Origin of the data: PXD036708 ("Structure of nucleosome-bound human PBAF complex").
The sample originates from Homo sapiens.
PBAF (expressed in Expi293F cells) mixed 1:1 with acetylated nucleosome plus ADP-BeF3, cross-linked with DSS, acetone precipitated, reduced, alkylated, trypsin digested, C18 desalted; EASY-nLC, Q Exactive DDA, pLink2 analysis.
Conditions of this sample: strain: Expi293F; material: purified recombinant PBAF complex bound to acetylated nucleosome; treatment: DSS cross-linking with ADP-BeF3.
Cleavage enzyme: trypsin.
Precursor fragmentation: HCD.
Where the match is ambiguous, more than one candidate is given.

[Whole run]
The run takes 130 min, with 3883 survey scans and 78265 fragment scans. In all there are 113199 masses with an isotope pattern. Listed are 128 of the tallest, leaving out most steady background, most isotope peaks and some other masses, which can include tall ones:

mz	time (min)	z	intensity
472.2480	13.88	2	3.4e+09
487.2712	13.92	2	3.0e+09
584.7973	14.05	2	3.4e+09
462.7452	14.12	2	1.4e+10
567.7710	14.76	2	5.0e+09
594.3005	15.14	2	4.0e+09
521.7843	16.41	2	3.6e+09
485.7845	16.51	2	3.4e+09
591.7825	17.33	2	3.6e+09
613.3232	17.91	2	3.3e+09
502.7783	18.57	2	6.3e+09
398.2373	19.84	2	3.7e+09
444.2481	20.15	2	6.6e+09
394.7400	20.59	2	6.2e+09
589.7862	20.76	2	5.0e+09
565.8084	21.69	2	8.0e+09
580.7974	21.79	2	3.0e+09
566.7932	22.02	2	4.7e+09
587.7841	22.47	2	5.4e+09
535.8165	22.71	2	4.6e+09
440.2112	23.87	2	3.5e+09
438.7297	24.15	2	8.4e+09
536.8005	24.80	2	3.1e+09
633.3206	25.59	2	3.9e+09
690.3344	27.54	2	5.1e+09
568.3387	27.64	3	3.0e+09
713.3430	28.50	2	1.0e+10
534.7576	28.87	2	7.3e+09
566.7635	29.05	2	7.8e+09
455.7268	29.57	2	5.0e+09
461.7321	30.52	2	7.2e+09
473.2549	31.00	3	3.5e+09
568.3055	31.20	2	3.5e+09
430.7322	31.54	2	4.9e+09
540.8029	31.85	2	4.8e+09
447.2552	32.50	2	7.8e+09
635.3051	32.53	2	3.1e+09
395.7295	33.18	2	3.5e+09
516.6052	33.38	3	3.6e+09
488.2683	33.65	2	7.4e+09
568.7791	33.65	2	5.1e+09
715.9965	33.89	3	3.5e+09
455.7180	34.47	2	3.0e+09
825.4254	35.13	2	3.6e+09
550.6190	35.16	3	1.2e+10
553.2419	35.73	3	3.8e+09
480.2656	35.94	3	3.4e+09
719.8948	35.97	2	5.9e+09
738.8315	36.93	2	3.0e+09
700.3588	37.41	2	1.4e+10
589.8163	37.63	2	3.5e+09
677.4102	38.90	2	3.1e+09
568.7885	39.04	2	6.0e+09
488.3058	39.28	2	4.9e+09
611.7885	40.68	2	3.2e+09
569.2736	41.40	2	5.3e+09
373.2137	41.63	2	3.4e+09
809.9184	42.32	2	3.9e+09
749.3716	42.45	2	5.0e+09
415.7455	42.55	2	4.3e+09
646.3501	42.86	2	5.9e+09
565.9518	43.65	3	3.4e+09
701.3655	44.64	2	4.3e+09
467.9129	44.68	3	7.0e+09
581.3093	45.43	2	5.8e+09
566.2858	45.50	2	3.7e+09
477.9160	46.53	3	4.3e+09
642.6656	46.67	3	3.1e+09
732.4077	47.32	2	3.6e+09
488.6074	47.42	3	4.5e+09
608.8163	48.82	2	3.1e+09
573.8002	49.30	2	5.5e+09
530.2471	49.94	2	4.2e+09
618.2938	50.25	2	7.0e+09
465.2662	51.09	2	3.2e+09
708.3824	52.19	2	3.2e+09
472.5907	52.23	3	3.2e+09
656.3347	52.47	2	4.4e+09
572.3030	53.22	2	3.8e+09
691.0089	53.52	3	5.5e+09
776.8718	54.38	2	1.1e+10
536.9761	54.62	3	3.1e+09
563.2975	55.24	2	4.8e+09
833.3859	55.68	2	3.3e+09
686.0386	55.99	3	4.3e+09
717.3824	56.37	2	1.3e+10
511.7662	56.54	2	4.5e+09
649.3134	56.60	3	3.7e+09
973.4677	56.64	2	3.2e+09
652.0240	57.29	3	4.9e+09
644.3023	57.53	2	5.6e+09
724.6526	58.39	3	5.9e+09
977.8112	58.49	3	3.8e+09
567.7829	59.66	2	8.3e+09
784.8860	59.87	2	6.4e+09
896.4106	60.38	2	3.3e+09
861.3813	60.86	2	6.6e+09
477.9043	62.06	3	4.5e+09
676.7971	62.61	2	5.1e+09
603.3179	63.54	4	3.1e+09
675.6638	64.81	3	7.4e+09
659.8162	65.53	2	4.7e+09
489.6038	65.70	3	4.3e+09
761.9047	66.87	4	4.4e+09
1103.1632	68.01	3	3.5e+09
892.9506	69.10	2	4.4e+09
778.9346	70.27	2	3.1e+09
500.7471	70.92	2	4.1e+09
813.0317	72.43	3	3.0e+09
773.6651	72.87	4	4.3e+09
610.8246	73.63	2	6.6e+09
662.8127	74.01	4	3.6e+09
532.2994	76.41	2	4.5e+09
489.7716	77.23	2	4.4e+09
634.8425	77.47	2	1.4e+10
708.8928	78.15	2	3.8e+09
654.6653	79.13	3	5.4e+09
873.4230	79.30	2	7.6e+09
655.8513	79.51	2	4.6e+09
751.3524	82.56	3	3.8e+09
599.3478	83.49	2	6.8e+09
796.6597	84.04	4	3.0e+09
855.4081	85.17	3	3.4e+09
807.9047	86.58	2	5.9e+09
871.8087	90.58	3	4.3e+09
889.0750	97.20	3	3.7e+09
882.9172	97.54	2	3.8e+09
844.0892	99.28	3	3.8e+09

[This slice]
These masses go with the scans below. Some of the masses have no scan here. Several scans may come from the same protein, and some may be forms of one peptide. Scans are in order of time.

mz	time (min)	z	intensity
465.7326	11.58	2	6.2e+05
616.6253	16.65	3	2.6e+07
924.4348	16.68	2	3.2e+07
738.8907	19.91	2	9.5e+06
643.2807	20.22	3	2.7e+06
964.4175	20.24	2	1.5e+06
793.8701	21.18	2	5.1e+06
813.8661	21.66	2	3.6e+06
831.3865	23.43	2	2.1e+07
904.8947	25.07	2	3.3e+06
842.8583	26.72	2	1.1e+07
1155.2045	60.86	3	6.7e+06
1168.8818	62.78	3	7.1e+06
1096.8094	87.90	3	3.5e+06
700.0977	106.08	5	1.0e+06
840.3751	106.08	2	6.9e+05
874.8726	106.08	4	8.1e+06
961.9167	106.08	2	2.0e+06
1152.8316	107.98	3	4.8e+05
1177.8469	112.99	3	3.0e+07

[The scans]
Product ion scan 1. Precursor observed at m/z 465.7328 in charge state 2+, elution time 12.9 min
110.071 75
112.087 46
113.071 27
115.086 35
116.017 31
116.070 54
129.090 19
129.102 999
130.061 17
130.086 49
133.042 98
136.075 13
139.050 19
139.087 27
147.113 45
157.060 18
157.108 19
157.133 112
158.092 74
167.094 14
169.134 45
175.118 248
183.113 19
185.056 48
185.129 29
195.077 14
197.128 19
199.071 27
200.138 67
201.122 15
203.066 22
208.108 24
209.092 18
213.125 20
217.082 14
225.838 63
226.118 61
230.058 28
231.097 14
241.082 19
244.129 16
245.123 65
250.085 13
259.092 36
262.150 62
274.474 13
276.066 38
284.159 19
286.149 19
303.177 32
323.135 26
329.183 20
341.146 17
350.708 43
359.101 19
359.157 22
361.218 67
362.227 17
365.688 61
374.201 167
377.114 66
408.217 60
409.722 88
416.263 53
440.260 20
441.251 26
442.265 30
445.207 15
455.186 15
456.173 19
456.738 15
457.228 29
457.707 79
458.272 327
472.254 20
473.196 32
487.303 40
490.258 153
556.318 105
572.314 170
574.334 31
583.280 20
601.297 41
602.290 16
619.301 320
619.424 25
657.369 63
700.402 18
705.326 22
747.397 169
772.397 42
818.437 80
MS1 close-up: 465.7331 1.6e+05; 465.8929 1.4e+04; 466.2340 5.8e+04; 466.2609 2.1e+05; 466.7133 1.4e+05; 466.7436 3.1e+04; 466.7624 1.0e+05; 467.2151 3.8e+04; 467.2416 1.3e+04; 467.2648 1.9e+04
Fragment assignments: y4 458.272, y1 175.118, y5 572.314, y1-NH3 158.092, y3 361.218, y2-NH3 245.123, y2 262.150, y7^2+ 408.217, imm. R-NH3 112.087, y6^2+ 350.708, b4 473.196, prec-NH3^2+ 457.228, y4-NH3 441.251, a2 203.066, b3 359.157, y4-H2O 440.260, y1-H2O 157.108, b4-NH3 456.173, internal-PVS 284.159, y6 700.402, b3-H2O 341.146, b4-H2O 455.186
Proposed sequence: DDKNPVSR (99%)

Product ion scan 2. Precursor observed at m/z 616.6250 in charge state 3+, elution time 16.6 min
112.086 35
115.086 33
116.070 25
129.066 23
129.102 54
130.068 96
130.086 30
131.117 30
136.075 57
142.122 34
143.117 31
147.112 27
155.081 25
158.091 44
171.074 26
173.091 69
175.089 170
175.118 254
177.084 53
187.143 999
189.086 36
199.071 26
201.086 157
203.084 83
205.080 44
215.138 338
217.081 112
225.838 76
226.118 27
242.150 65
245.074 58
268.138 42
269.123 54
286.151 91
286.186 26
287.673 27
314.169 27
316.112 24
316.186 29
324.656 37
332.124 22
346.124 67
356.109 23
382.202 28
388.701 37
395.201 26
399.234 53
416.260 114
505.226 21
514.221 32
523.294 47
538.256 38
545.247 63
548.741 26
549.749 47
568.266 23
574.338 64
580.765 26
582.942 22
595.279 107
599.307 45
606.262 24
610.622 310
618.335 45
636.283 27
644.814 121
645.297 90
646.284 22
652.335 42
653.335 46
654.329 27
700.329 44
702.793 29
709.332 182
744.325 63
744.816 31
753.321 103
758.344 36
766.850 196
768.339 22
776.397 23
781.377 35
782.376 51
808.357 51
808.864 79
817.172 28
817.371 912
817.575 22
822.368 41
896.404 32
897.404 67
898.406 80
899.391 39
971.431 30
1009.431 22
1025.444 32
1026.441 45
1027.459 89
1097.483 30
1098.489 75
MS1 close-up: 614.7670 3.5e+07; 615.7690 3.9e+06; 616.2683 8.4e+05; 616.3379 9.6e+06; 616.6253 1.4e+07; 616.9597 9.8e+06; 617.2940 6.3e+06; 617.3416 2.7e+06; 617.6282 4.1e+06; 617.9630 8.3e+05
Fragment assignments: a2 187.143, y14^2+ 817.371, b2 215.138, prec-H2O^3+ 610.622, y13^2+ 766.850, y12^2+ 709.332, y11^2+ 644.814, internal-TD 217.081, y10^2+ 595.279, y14-NH3^2+ 808.864, internal-TDE 346.124, y4 574.338, y14^3+ 545.247, internal-DE 245.074, y1-H2O 129.102, y14-H2O^2+ 808.357, y12-H2O^2+ 700.329, y9^2+ 538.256, y6^2+ 388.701, internal-TD-CO 189.086, imm. R-NH3 112.086, y1-NH3 130.086, b3 316.186, y4^2+ 287.673, y1 147.112, internal-TD-H2O 199.071, y6 776.397, y15^3+ 582.942
Proposed sequence: TLTDEVNSPDSDRRDK (99%)

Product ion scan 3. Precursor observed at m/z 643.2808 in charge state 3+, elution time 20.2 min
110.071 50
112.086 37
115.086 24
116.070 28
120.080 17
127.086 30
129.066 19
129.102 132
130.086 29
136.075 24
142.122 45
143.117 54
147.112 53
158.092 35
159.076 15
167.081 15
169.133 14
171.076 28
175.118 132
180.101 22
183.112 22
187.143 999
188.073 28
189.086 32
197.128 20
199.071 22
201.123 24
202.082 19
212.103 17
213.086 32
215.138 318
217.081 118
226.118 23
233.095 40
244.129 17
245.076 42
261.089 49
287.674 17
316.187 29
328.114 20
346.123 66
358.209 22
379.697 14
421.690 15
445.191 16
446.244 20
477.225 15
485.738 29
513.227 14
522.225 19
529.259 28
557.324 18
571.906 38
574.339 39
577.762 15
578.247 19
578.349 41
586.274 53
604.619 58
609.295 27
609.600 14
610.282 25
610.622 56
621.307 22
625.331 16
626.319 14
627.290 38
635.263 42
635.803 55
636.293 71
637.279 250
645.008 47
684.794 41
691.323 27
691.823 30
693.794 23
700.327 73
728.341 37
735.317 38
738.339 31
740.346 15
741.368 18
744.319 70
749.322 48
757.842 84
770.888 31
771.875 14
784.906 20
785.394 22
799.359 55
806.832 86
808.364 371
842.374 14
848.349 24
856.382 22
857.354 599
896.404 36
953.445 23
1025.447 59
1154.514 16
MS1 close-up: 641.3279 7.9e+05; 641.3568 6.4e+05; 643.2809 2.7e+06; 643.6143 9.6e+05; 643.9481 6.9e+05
Relative to scan 2, this peptide measures about 79.97 Da heavier. The peaks in common include scan 2's b2, b3, y1, y4 and y4^2+. Shifted by that mass, divided by the ion's charge: that scan's y9^2+ to 578.247, y10^2+ to 635.263, y11^2+ to 684.794, y12^2+ to 749.322, y13^2+ to 806.832.
Fragment assignments: a2 187.143, y14^2+ 857.354, y14-H3PO4^2+ 808.364, b2 215.138, prec-H2O^3+ 637.279, y1-H2O 129.102, internal-TD 217.081, y13^2+ 806.832, y13-H3PO4^2+ 757.842, y12-H3PO4^2+ 700.327, internal-TDE 346.123, prec-H3PO4^3+ 610.622, y11-H3PO4^2+ 635.803, y1 147.112, y10-H3PO4^2+ 586.274, y12^2+ 749.322, internal-DE 245.076, y10^2+ 635.263, y11^2+ 684.794, y4 574.339, y14^3+ 571.906, imm. R-NH3 112.086, internal-TD-CO 189.086, internal-PD 213.086, b3 316.187, y1-NH3 130.086, y8-H3PO4^2+ 485.738, y9-H3PO4^2+ 529.259, y14-H2O^2+ 848.349, internal-TD-H2O 199.071, b2-H2O 197.128, internal-TDE-H2O 328.114, y9^2+ 578.247, internal-NS 202.082, y4^2+ 287.674, y2-H2O 244.129, internal-TDEV 445.191, y15^3+ 609.600, y6-H3PO4^2+ 379.697
Proposed sequence: TLTDEVNSPDS(ph)DRRDK (90%); alternatively TLTDEVNS(ph)PDSDRRDK (5%)
The doubt is over which residue is modified.

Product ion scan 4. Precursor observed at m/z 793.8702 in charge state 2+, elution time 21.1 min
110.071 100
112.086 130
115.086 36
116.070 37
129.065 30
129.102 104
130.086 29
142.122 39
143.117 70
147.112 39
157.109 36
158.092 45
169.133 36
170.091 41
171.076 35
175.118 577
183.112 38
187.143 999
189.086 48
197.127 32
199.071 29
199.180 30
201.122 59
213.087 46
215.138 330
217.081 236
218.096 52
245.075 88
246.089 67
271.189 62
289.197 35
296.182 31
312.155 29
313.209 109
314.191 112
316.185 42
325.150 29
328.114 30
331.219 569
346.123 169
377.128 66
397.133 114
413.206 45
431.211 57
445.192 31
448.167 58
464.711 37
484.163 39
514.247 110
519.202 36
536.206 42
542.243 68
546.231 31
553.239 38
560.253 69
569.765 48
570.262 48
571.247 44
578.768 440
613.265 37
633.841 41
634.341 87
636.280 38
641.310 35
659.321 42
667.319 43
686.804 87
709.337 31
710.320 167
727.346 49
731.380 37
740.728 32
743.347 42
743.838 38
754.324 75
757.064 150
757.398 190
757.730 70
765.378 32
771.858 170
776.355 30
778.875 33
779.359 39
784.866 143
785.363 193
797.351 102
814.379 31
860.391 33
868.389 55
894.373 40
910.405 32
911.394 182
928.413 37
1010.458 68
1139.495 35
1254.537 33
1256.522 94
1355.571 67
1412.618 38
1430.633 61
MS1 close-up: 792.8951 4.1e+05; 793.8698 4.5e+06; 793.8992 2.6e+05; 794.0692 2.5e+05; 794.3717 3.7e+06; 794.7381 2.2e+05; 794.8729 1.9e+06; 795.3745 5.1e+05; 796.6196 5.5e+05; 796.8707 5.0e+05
Fragment assignments: a2 187.143, y1 175.118, y2 331.219, y10^2+ 578.768, b2 215.138, internal-TD 217.081, prec-NH3^2+ 785.363, y8-NH3 911.394, internal-TDE 346.123, y6-NH3 710.320, prec-H2O^2+ 784.866, imm. R-NH3 112.086, internal-PD(-h2o)SD 397.133, y2-NH3 314.191, y9^2+ 514.247, y2-H2O 313.209, y7-NH3 797.351, b12 1256.522, internal-DE 245.075, y12^2+ 686.804, b5 560.253, b5-H2O 542.243, y9-NH3 1010.458, y12-NH3 1355.571, b4 431.211, y6 727.346, y10-H2O^2+ iso1 570.262, y10-H2O^2+ 569.765, internal-TD-CO 189.086, b4-H2O 413.206, y1-NH3 158.092, b3 316.185, b6 659.321, y13^2+ 743.347, b13 1412.618, y11^2+ 636.280, y5-NH3 613.265, y8 928.413, y8^2+ 464.711, y1-H2O 157.109, y10-NH3 1139.495, b6-H2O 641.310, b8 860.391, y11-NH3 1254.537, b2-H2O 197.127, y8-H2O 910.405, y6-H2O 709.337, y7 814.379, internal-TDEV 445.192, internal-TDE-H2O 328.114, internal-TD-H2O 199.071
Proposed sequence: TLTDEVNSPD(-h2o)SDRR (35%); alternatively TLTDEVNSPDSD(-h2o)RR (30%); alternatively TLTDEVNSPDS(-h2o)DRR (25%)
The doubt is over which residue is modified.

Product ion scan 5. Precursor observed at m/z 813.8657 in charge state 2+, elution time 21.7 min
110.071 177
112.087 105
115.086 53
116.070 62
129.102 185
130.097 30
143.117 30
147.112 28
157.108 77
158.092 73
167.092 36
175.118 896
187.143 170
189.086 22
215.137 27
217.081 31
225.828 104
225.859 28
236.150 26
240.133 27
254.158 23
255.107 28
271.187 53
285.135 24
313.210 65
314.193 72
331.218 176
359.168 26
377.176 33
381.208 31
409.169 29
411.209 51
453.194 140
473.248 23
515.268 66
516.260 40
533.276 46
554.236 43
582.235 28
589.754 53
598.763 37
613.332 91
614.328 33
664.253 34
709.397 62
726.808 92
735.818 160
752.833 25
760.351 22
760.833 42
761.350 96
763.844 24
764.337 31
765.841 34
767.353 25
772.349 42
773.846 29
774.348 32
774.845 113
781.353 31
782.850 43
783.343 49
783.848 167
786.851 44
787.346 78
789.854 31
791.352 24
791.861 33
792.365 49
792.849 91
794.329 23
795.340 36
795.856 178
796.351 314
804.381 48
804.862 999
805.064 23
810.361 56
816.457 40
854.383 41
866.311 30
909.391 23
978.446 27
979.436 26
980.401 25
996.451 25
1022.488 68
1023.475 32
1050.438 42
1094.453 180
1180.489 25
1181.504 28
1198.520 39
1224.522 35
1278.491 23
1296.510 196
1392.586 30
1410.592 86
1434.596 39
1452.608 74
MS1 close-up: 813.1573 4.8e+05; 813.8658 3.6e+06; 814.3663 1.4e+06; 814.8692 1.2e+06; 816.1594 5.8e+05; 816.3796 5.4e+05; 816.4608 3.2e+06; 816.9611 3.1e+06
Fragment assignments: prec-H2O^2+ 804.862, y1 175.118, b12 1296.510, b10 1094.453, y2 331.218, a2 187.143, b4 453.194, imm. R-NH3 112.087, b13^2+ 726.808, y1-H2O 157.108, b13 1452.608, y1-NH3 158.092, y2-NH3 314.193, y4-H2O 515.268, y2-H2O 313.210, y4 533.276, a5 554.236, b13-H2O 1434.596, b7 795.340, b5 582.235, b2 215.137, internal-SDR 359.168, b9 979.436, a7 767.353, b12-H2O 1278.491
Proposed sequence: TLTDEVNSPDSDRR + a sodium ion in place of a proton (+21.982 Da) (site open) (90%)

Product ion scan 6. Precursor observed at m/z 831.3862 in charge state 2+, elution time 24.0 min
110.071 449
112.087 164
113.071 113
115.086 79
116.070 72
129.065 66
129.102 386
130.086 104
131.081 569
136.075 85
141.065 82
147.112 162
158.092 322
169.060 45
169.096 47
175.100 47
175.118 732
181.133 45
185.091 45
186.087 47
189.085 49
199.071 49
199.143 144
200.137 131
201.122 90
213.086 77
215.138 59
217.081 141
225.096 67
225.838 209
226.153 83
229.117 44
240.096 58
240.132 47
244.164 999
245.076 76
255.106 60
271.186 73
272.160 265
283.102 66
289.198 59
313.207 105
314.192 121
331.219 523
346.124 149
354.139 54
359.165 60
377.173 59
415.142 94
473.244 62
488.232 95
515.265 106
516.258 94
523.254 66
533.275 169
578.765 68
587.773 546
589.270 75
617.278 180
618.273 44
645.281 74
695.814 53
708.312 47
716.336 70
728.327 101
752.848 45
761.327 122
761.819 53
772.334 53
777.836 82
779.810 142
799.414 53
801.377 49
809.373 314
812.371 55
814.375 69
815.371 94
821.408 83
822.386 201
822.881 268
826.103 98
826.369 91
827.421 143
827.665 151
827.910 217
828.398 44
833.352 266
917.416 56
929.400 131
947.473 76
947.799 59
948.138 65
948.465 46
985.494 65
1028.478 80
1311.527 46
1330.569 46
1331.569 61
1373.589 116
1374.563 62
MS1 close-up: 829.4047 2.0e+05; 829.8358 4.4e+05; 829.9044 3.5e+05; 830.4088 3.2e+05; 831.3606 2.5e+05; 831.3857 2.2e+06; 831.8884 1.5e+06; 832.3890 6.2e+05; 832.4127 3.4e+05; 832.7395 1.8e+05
Compared with scan 5, this peptide measures about 35.04 Da heavier. Recurring here: scan 5's y1, y2 and y4. Moved by the same mass: scan 5's b4 to 488.232, b5 to 617.278, b12 to 1331.569.
Fragment assignments: a2 244.164, y1 175.118, a1 131.081, y10^2+ 587.773, y2 331.219, y1-NH3 158.092, prec-NH3^2+ 822.881, b2 272.160, prec-H2O^2+ 822.386, b5 617.278, y4 533.275, imm. R-NH3 112.087, internal-TDE 346.124, internal-TD 217.081, y8-NH3 929.400, y2-NH3 314.192, y12-NH3 1373.589, y4-H2O 515.265, y2-H2O 313.207, y6-NH3 728.327, b4 488.232, y7-NH3 815.371, internal-PDSD 415.142, y4-NH3 516.258, internal-EV-CO 201.122, y9-NH3 1028.478, internal-PD 213.086, internal-DE 245.076, y11^2+ 645.281, b6 716.336, y7-H2O 814.375, y10-H2O^2+ 578.765, y9^2+ 523.254, b12 1331.569, internal-SDR 359.165, internal-LT 215.138, b8 917.416, b7-H2O 812.371, y12^2+ 695.814, internal-TD-H2O 199.071, internal-TD-CO 189.085, internal-SP 185.091, internal-EV 229.117
Proposed sequence: (cam)-TLTDEVNSPDSDRR (65%)

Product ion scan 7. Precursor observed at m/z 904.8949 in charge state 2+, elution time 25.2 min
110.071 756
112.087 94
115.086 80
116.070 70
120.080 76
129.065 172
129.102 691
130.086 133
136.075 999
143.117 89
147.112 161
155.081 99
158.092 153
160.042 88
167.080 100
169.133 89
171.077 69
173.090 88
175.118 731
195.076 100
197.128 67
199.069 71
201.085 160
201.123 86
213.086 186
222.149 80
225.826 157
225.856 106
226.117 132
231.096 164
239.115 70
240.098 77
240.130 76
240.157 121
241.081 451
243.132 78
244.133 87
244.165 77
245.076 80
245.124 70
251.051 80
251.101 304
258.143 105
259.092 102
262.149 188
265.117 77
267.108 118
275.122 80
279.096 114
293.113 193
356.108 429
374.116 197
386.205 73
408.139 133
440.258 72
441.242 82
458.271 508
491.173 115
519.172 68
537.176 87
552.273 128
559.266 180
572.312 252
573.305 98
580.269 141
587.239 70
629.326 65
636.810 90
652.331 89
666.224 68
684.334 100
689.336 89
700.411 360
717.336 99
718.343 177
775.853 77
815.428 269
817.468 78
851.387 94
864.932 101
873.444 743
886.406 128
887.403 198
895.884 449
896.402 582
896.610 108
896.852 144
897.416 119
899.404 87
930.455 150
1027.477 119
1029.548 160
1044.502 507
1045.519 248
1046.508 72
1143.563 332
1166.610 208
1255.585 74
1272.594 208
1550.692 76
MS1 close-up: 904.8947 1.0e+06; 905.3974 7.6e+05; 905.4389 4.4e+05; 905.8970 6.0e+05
Against scan 1, the neutral mass is about 878.32 Da heavier. Shared peaks include scan 1's y1, y2, y4, y5 and y6.
Fragment assignments: imm. Y 136.075, y1 175.118, prec-NH3^2+ 896.402, y4 458.271, y9 1044.502, b2-H2O 241.081, prec-H2O^2+ 895.884, b3-H2O 356.108, y6 700.411, y10 1143.563, internal-DY-CO 251.101, y7 815.428, y5 572.312, y11 1272.594, b3 374.116, internal-YE 293.113, y2 262.149, y12^2+ 718.343, a2 231.096, y1-NH3 158.092, y8 930.455, internal-EDY 408.139, y9-NH3 1027.477, internal-DY 279.096, b2 259.092, imm. R-NH3 112.087, y11^2+ 636.810, internal-PV-CO 169.133, b4 537.176, y4-NH3 441.242, internal-ED 245.076, internal-YE-CO 265.117, y13^2+ 775.853, y13 1550.692, y11-NH3 1255.585, y4-H2O 440.258, y2-NH3 245.124, b4-H2O 519.172, b5 666.224, internal-PV 197.128
Proposed sequence: EEDYEVNDDKNPVSR (99%)

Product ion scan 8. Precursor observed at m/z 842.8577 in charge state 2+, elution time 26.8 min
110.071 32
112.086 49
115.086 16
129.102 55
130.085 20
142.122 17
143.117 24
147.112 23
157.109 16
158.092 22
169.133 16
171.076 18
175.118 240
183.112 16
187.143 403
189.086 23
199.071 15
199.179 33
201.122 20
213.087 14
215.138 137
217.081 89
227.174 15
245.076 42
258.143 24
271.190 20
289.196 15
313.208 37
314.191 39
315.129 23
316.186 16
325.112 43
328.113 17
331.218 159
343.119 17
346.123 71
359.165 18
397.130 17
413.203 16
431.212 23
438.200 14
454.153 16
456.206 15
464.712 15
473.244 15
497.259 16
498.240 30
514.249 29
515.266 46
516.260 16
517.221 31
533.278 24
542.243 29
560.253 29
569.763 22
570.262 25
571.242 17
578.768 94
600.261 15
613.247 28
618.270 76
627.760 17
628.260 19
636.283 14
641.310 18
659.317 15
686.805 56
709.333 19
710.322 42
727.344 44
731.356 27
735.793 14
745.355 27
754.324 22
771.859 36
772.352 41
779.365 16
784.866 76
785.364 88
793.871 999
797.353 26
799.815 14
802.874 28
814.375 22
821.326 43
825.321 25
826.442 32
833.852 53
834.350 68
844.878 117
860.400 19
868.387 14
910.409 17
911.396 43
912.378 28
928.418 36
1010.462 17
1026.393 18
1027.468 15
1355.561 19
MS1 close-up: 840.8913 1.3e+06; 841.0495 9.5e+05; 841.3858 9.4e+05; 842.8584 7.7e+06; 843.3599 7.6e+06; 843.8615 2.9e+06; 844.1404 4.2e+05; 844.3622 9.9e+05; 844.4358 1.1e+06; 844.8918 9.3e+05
Compared with scan 3, this peptide measures about 243.12 Da lighter. Recurring here: scan 3's b2 and b3. Moved by the same mass, divided by the ion's charge: scan 3's y4 to 331.218 (y2 here), y12^2+ to 627.760 (y10^2+ here), y14^2+ to 735.793 (y12^2+ here).
Fragment assignments: prec-H3PO4^2+ 793.871, a2 187.143, y1 175.118, y2 331.218, b2 215.138, y10-H3PO4^2+ 578.768, internal-TD 217.081, internal-TDE 346.123, prec-NH3^2+ 834.350, y12-H3PO4^2+ 686.805, prec-H2O^2+ 833.852, imm. R-NH3 112.086, y4-H3PO4 515.266, y6-H3PO4 727.344, internal-DE 245.076, y2-NH3 314.191, y2-H2O 313.208, y8-H3PO4 928.418, y9-H3PO4^2+ 514.249, b5-H2O 542.243, b5 560.253, y4 613.247, y6 825.321, internal-TD-CO 189.086, b4 431.212, y7-H3PO4 814.375, y1-NH3 158.092, b8 860.400, y10^2+ iso1 628.260, y8 1026.393, b6-H2O 641.310, y10^2+ 627.760, internal-TDE-H2O 328.113, b3 316.186, b4-H2O 413.203, y1-H2O 157.109, internal-TD-H2O 199.071, b6 659.317, y8-H3PO4^2+ 464.712, y12^2+ 735.793, y11-H3PO4^2+ 636.283, internal-PD 213.087
Proposed sequence: TLTDEVNSPDS(ph)DRR (80%); alternatively TLTDEVNS(ph)PDSDRR (15%)
The doubt is over which residue is modified.

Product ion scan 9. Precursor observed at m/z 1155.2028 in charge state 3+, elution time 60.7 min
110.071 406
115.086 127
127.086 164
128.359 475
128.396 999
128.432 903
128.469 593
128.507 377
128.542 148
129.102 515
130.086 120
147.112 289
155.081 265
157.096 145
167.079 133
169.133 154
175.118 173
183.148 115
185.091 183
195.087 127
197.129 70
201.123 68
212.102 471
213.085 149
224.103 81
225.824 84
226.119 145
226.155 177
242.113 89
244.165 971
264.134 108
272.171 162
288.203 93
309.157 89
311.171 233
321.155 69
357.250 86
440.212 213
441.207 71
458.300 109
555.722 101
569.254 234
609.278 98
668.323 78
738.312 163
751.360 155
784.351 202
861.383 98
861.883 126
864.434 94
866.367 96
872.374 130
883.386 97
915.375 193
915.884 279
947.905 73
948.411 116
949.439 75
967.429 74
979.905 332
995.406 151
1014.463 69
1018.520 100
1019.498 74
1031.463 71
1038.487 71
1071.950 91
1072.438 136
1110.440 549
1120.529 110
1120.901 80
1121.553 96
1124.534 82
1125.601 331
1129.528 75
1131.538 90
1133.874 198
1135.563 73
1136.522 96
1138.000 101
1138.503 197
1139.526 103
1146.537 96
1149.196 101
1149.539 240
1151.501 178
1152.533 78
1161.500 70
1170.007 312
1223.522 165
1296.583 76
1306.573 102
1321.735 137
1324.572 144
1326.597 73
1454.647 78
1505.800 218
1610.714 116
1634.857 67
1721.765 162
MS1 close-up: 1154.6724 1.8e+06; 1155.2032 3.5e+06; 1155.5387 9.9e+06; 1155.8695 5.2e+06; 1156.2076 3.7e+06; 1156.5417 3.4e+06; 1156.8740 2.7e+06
Fragment assignments: y2 244.165, b9 1110.440, y1-H2O 129.102, imm. H 110.071, b16^2+ 979.905, y10 1125.601, b20^2+ 1170.007, y1 147.112, b15^2+ iso1 915.884, prec-NH3^3+ 1149.539, internal-PNVEE 569.254, internal-VPN 311.171, y14 1505.800, internal-PNVE 440.212, b13^2+ 784.351, prec-CH4SO^3+ 1133.874, b15^2+ 915.375, y2-H2O 226.155, b10 1223.522, b6 738.312, b8 995.406, b11 1324.572, y12 1321.735, b2 195.087, y1-NH3 130.086, b28^2+ 1610.714, y4 458.300, b11-H2O 1306.573, b9^2+ 555.722, prec-H2O^3+ 1149.196, b5 609.278, b7 866.367, b18^2+ 1071.950, y3 357.250, internal-PNVEEV 668.323, a11 1296.583, b20-NH3^2+ 1161.500, y15 1634.857
Proposed sequence: GHREEEQEDLTKDM(ox)DEPSPVPNVEEVTLPK (99%)

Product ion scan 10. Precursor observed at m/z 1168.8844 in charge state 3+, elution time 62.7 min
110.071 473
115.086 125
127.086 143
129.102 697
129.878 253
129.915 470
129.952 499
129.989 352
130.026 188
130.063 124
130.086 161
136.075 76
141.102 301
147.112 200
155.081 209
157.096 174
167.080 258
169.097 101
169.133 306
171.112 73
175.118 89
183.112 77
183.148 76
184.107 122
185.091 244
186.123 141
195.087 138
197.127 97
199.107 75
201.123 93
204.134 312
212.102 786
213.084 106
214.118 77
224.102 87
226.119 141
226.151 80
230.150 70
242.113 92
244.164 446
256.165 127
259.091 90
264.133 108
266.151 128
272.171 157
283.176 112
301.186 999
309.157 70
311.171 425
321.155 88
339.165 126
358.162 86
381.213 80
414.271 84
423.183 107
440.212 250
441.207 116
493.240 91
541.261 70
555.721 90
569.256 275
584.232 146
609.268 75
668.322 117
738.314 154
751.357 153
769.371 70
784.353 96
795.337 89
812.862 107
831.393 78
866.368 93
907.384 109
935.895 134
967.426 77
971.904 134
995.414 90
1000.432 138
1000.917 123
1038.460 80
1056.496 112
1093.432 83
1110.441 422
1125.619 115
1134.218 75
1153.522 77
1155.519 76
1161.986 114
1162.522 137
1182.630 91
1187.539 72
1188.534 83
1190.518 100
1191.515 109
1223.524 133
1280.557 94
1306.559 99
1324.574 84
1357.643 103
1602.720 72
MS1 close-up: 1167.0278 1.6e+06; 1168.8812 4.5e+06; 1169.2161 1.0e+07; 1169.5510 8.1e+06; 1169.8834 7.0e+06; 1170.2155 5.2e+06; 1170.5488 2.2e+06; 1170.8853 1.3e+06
Fragment assignments: no assignments
Proposed sequence: none found

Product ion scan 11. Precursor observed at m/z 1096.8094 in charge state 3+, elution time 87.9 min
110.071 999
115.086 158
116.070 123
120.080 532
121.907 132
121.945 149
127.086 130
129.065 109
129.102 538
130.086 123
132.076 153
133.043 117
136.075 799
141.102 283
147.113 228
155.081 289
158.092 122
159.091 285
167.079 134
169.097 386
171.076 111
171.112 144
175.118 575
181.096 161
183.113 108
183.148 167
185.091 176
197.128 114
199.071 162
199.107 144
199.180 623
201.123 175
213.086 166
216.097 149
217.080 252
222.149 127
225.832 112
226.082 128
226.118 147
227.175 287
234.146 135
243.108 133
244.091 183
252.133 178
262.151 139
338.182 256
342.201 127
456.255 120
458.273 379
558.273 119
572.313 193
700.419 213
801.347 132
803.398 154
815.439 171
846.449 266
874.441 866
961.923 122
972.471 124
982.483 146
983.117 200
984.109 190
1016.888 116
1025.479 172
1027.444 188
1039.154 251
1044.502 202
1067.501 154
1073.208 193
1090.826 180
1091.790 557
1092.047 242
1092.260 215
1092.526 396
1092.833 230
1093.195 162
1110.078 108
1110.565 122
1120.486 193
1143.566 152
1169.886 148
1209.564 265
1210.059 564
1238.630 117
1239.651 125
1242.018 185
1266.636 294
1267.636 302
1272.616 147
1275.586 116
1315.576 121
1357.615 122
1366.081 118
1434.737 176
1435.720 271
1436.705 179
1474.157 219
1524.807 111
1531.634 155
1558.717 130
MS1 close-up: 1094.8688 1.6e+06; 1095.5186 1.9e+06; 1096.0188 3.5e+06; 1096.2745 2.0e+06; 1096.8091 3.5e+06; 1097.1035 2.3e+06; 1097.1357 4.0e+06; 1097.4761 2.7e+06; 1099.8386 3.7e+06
Relative to scan 7, this peptide measures about 1479.63 Da heavier. Shared peaks include scan 7's y2, y4, y5, y6, y7, y9, y10 and y11.
Fragment assignments: imm. Y 136.075, a2 199.180, y1 175.118, imm. F 120.080, y4 458.273, b2 227.175, imm. W 159.091, y6 700.419, y9 1044.502, y5 572.313, y18^2+ 1120.486, y17^2+ 1027.444, y20^2+ 1242.018, prec-H2O^3+ 1090.826, y7 815.439, y25^2+ 1531.634, y10 1143.566, y11 1272.616, y2 262.151, b3 342.201, y16^2+ 961.923, y1-NH3 158.092, y21^2+ 1315.576, b5 558.273, y22^2+ 1366.081
Proposed sequence: ILDTDTFNEWMNEEDYEVNDDKNPVSR (99%)

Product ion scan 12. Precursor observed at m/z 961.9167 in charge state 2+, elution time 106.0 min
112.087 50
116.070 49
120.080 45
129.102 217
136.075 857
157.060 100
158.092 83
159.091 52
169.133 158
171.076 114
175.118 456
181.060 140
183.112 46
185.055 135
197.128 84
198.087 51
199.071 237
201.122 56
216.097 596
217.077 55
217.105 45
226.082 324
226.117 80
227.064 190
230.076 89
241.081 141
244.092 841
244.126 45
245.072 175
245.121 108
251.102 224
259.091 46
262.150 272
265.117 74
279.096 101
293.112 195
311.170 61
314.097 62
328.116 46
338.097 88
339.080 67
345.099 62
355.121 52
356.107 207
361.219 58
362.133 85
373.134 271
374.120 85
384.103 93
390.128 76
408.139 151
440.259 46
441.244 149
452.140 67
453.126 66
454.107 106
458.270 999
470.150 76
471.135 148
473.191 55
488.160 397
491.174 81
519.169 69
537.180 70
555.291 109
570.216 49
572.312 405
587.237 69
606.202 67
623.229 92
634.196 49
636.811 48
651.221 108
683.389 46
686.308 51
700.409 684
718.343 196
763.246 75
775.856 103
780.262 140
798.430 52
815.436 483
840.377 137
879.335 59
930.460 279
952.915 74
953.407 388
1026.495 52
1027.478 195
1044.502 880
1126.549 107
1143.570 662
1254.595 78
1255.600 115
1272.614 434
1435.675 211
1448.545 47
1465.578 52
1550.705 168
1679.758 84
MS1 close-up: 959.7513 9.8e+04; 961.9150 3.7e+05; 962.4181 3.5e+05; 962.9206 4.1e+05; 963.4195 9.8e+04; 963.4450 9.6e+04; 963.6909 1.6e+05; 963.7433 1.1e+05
Relative to scan 7, this peptide measures about 114.04 Da heavier. Recurring here: that scan's y8, y9, y10, y11, y11^2+, y12^2+, y13 and y13^2+. Moved by the same mass: that scan's b2 to 373.134 (b3 here), b3 to 488.160 (b4 here), b4 to 651.221 (b5 here), b5 to 780.262 (b6 here).
Fragment assignments: y4 458.270, y9 1044.502, imm. Y 136.075, b2 244.092, y6 700.409, y10 1143.570, a2 216.097, y7 815.436, y1 175.118, y11 1272.614, y5 572.312, b4 488.160, prec-NH3^2+ 953.407, b2-H2O 226.082, y8 930.460, y2 262.150, b3 373.134, internal-DY-CO 251.102, y12 1435.675, b3-NH3 356.107, y12^2+ 718.343, internal-YE 293.112, y9-NH3 1027.478, b2-NH3 227.064, y13 1550.705, internal-PV-CO 169.133, internal-EDY 408.139, y4-NH3 441.244, b4-NH3 471.135, internal-EE-H2O 241.081, b6 780.262, y14^2+ 840.377, y11-H2O iso1 1255.600, y5-NH3 555.291, b5 651.221, y2-NH3 245.121, y10-NH3 1126.549, y13^2+ 775.856, internal-DY 279.096, a5 623.229, internal-ND 230.076, internal-EED 374.120, y14 1679.758, internal-PV 197.128, y1-NH3 158.092, y11-H2O 1254.595, b4-H2O 470.150, internal-EDY-H2O 390.128, b6-NH3 763.246, prec-H2O^2+ 952.915, internal-YE-CO 265.117, internal-EEDY 537.180, internal-NPV 311.170, b7 879.335, y3 361.219, b12 1465.578, b3-H2O 355.121, y9-H2O 1026.495, imm. R-NH3 112.087, b5-NH3 634.196, y11^2+ 636.811, b12-NH3 1448.545, internal-EE 259.091, y4-H2O 440.259, internal-DK 244.126
Proposed sequence: NEEDYEVNDDKNPVSR (99%)

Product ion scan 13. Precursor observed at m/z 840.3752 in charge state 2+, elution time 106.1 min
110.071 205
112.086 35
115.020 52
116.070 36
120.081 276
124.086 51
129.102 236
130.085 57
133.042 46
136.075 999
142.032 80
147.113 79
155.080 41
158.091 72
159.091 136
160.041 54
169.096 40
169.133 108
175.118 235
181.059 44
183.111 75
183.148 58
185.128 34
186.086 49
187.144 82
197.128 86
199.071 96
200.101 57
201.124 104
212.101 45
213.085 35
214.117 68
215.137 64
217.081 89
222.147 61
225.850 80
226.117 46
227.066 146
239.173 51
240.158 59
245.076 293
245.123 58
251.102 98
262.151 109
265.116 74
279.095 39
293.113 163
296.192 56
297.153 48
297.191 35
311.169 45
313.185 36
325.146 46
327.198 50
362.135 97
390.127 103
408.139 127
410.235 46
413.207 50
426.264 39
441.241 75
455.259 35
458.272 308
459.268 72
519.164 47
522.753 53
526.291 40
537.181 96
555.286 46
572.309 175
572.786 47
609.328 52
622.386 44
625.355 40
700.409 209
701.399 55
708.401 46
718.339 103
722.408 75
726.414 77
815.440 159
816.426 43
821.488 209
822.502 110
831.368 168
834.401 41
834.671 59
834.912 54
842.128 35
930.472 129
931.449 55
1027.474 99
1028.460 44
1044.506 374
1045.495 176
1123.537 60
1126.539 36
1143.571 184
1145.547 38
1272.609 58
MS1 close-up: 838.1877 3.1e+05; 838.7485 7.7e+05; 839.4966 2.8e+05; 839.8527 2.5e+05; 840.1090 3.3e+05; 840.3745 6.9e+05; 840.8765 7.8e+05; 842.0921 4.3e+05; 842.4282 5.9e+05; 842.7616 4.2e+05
Relative to scan 7, the neutral mass is about 129.04 Da lighter. Recurring here: scan 7's y5, y6, y7, y8, y9, y10, y11 and y12^2+. Moved by the same mass: that scan's b3 to 245.076 (b2 here), b4 to 408.139 (b3 here), b5 to 537.181 (b4 here).
Fragment assignments: imm. Y 136.075, y9 1044.506, y4 458.272, b2 245.076, y1 175.118, y6 700.409, y10 1143.571, y5 572.309, prec-H2O^2+ 831.368, internal-YE 293.113, y7 815.440, b2-H2O 227.066, y8 930.472, b3 408.139, y2 262.151, internal-PV-CO 169.133, y12^2+ 718.339, b3-H2O 390.127, y9-NH3 1027.474, internal-DY-CO 251.102, b4 537.181, a2 217.081, internal-PV 197.128, y4-NH3 441.241, internal-YE-CO 265.116, y1-NH3 158.091, internal-VN 214.117, y11 1272.609, y2-NH3 245.123, y9^2+ 522.753, b4-H2O 519.164, y5-NH3 555.286, internal-NPV 311.169, internal-NP 212.101, internal-DY 279.095, y10-NH3 1126.539, imm. R-NH3 112.086
Proposed sequence: EDYEVNDDKNPVSR (99%)

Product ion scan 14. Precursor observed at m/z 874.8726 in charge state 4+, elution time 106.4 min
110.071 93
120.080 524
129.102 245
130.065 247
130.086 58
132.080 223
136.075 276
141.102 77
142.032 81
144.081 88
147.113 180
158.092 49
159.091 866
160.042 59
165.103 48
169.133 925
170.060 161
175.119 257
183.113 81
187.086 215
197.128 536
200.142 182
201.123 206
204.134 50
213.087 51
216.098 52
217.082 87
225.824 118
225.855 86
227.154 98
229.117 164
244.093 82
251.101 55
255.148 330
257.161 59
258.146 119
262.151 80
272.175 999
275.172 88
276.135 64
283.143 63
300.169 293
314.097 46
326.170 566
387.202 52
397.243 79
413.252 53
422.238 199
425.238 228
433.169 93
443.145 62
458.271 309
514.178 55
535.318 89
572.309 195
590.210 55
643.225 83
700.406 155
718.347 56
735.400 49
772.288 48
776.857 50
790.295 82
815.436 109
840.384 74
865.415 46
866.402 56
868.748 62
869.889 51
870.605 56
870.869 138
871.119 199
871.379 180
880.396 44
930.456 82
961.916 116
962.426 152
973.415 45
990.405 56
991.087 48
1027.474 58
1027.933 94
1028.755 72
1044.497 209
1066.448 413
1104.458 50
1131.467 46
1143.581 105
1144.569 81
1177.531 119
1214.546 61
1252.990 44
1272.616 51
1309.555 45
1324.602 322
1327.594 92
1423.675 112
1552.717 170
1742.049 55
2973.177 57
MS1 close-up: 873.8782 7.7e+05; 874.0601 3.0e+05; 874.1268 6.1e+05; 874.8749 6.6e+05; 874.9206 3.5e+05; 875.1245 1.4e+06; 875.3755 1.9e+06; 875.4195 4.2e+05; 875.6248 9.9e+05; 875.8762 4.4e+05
Against scan 11, this peptide measures about 208.05 Da heavier. Recurring here: scan 11's y2, y4, y5, y6, y7, y9, y10 and y11. Moved by the same mass, divided by the ion's charge: that scan's y17^2+ to 1131.467 (y18^2+ here).
Fragment assignments: a2 272.175, imm. W 159.091, imm. F 120.080, y26^3+ 1066.448, y4 458.271, b2 300.169, imm. Y 136.075, y1 175.119, y9 1044.497, y5 572.309, y6 700.406, y7 815.436, y10 1143.581, y8 930.456, y2 262.151, y14^2+ 840.384, y25^3+ 1028.755, y9-NH3 1027.474, y24^3+ 990.405, prec-NH3^4+ 870.605, y12^2+ 718.347, b3 413.252, y11 1272.616, y1-NH3 158.092, y18^2+ 1131.467
Proposed sequence: WILDTDTFNEWMNEEDYEVNDDKNPVSR plus a sodium ion in place of a proton (+21.982 Da), site not determined (90%)

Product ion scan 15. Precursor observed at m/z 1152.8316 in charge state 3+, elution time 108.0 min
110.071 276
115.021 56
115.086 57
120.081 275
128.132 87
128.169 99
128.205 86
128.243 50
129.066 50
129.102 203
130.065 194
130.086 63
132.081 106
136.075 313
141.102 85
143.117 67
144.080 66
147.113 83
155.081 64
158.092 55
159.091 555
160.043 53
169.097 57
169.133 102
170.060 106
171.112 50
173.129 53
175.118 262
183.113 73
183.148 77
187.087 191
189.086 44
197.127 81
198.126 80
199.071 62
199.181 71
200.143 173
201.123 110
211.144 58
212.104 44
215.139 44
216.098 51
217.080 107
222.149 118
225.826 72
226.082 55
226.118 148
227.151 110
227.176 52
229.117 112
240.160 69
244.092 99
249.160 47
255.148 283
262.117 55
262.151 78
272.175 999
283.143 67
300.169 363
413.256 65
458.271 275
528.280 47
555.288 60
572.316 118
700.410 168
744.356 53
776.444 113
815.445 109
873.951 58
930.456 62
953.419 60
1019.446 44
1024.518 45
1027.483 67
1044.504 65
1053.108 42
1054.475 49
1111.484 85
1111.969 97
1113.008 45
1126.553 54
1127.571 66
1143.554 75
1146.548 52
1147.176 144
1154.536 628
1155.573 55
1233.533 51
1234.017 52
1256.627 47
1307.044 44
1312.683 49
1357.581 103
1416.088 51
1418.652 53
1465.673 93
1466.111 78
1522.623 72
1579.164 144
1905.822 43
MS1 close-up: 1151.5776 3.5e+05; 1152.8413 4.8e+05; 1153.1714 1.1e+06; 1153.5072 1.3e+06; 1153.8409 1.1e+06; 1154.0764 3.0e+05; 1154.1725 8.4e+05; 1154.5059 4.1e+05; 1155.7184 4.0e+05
Fragment assignments: a2 272.175, imm. W 159.091, b2 300.169, imm. Y 136.075, imm. F 120.081, y4 458.271, y1 175.118, y6 700.410, y26^2+ 1579.164, prec-NH3^3+ 1147.176, y5 572.316, internal-LD 229.117, internal-LD-CO 201.123, y7 815.445, internal-DT 217.080, internal-PV-CO 169.133, internal-NE 244.092, y18^2+ 1111.484, internal-PV 197.127, y2 262.151, y25^2+ 1522.623, internal-IL-CO 199.181, y9-NH3 1027.483, y9 1044.504, b3 413.256, y8 930.456, internal-DT-H2O 199.071, y5-NH3 555.288, internal-FN 262.117, internal-NE-H2O 226.082, y1-NH3 158.092, y10-NH3 1126.553, b6 744.356, y12-NH3 1418.652, internal-IL 227.176, internal-NE-CO 216.098, b4 528.280, internal-NP 212.104, internal-DT-CO 189.086, y26^3+ 1053.108
Proposed sequence: WILDTDTFNEWMNEED(-h2o)YEVNDDKNPVSR (30%); alternatively WILDTDTFNEWMNE(-h2o)EDYEVNDDKNPVSR (15%); alternatively WILDTDTFNEWMNEE(-h2o)DYEVNDDKNPVSR (15%); alternatively WILDTDT(-h2o)FNEWMNEEDYEVNDDKNPVSR (10%)
The doubt is over which residue is modified.

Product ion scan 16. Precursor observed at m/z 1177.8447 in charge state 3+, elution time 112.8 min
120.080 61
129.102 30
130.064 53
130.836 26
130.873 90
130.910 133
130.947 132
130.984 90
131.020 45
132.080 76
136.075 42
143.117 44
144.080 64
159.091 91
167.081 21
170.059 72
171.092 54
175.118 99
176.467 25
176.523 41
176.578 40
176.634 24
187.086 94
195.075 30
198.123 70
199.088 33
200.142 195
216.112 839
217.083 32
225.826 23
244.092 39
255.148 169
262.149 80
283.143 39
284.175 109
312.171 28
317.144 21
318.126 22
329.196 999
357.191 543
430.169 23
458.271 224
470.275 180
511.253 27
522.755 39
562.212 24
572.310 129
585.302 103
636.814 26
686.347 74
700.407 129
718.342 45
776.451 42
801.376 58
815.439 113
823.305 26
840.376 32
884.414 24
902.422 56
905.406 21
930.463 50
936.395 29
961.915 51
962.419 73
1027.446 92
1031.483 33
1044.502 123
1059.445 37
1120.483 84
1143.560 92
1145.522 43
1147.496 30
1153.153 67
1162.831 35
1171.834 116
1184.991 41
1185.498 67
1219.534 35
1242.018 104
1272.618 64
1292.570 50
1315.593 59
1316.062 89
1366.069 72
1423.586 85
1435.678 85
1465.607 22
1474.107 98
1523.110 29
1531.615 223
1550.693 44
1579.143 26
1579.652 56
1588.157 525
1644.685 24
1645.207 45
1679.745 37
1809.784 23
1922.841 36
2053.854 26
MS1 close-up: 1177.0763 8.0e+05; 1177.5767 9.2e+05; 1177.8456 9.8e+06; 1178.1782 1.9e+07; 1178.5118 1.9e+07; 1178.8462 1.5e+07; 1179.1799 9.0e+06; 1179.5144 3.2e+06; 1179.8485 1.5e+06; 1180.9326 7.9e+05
Relative to scan 14, the neutral mass is about 35.05 Da heavier. The peaks in common include scan 14's y6, y7, y8, y9, y10, y11, y12^2+ and y14^2+.
Fragment assignments: a2 329.196, a1 216.112, b2 357.191, y26^2+ 1588.157, y4 458.271, y25^2+ 1531.615, b3 470.275, y6 700.407, y5 572.310, y9 1044.502, prec-H2O^3+ 1171.834, y7 815.439, y20^2+ 1242.018, b4 585.302, y1 175.118, y24^2+ 1474.107, y10 1143.560, y17^2+ 1027.446, imm. W 159.091, y23^2+ 1423.586, y12 1435.678, y18^2+ 1120.483, y2 262.149, b5 686.347, y16^2+ iso1 962.419, y22^2+ 1366.069, y19^2+ iso1 1185.498, y11 1272.618, imm. F 120.080, b6 801.376, y26-NH3^2+ 1579.652, b7 902.422, y16^2+ 961.915, y8 930.463, b10 1292.570, y12^2+ 718.342, y13 1550.693, b9-H2O 1145.522, imm. Y 136.075, y19^2+ 1184.991, internal-NE 244.092, y9^2+ 522.755, y14 1679.745, y16 1922.841, b8-H2O 1031.483, internal-DT 217.083, y14^2+ 840.376, y25-NH3^2+ 1523.110, y17 2053.854, y11^2+ 636.814, y26-H2O^2+ 1579.143, b7-H2O 884.414, y27^2+ 1644.685, internal-NEW 430.169, internal-WM 318.126, y24-NH3^2+ 1465.607
Proposed sequence: (cam)-WILDTDTFNEWMNEEDYEVNDDKNPVSR (75%)

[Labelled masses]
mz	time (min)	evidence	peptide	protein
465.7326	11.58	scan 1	DDKNPVSR	SMARCC2
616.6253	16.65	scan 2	TLTDEVNSPDSDRRDK	SMARCC2
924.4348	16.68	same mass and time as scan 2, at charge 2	TLTDEVNSPDSDRRDK	SMARCC2
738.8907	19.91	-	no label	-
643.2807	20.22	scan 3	TLTDEVNSPDS(ph)DRRDK (site uncertain)	SMARCC2
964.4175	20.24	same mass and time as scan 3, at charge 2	TLTDEVNSPDS(ph)DRRDK (site uncertain)	SMARCC2
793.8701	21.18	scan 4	TLTDEVNSPD(-h2o)SDRR (site uncertain)	SMARCC2
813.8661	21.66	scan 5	TLTDEVNSPDSDRR and a sodium ion in place of a proton (+21.982 Da), position not fixed by the fragments	SMARCC2
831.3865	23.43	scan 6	(cam)-TLTDEVNSPDSDRR (uncertain)	SMARCC2, if the peptide is right
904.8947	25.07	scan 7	EEDYEVNDDKNPVSR	SMARCC2
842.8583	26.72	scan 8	TLTDEVNSPDS(ph)DRR (site uncertain)	SMARCC2
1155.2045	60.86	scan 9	GHREEEQEDLTKDM(ox)DEPSPVPNVEEVTLPK	SMARCC2
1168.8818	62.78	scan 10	no label	-
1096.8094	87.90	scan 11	ILDTDTFNEWMNEEDYEVNDDKNPVSR	SMARCC2
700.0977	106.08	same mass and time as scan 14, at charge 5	WILDTDTFNEWMNEEDYEVNDDKNPVSR, carrying a sodium ion in place of a proton (+21.982 Da) at an undetermined site	SMARCC2
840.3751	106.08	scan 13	EDYEVNDDKNPVSR	SMARCC2
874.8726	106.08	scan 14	WILDTDTFNEWMNEEDYEVNDDKNPVSR + a sodium ion in place of a proton (+21.982 Da) (site open)	SMARCC2
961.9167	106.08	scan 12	NEEDYEVNDDKNPVSR	SMARCC2
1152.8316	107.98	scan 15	WILDTDTFNEWMNEED(-h2o)YEVNDDKNPVSR (only a guess)	SMARCC2, if the peptide is right
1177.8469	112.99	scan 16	(cam)-WILDTDTFNEWMNEEDYEVNDDKNPVSR (uncertain)	SMARCC2, if the peptide is right

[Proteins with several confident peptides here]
- Scans 1, 2, 3, 4, 5, 7, 8, 9, 11, 12, 13 and 14: 9 peptides of SWI/SNF complex subunit SMARCC2 (SMARCC2, Q8TAQ2). These scans cover residues 241-268, 276-291 and 330-359 of its 1214 residues. Scans 6, 15 and 16 may belong here too.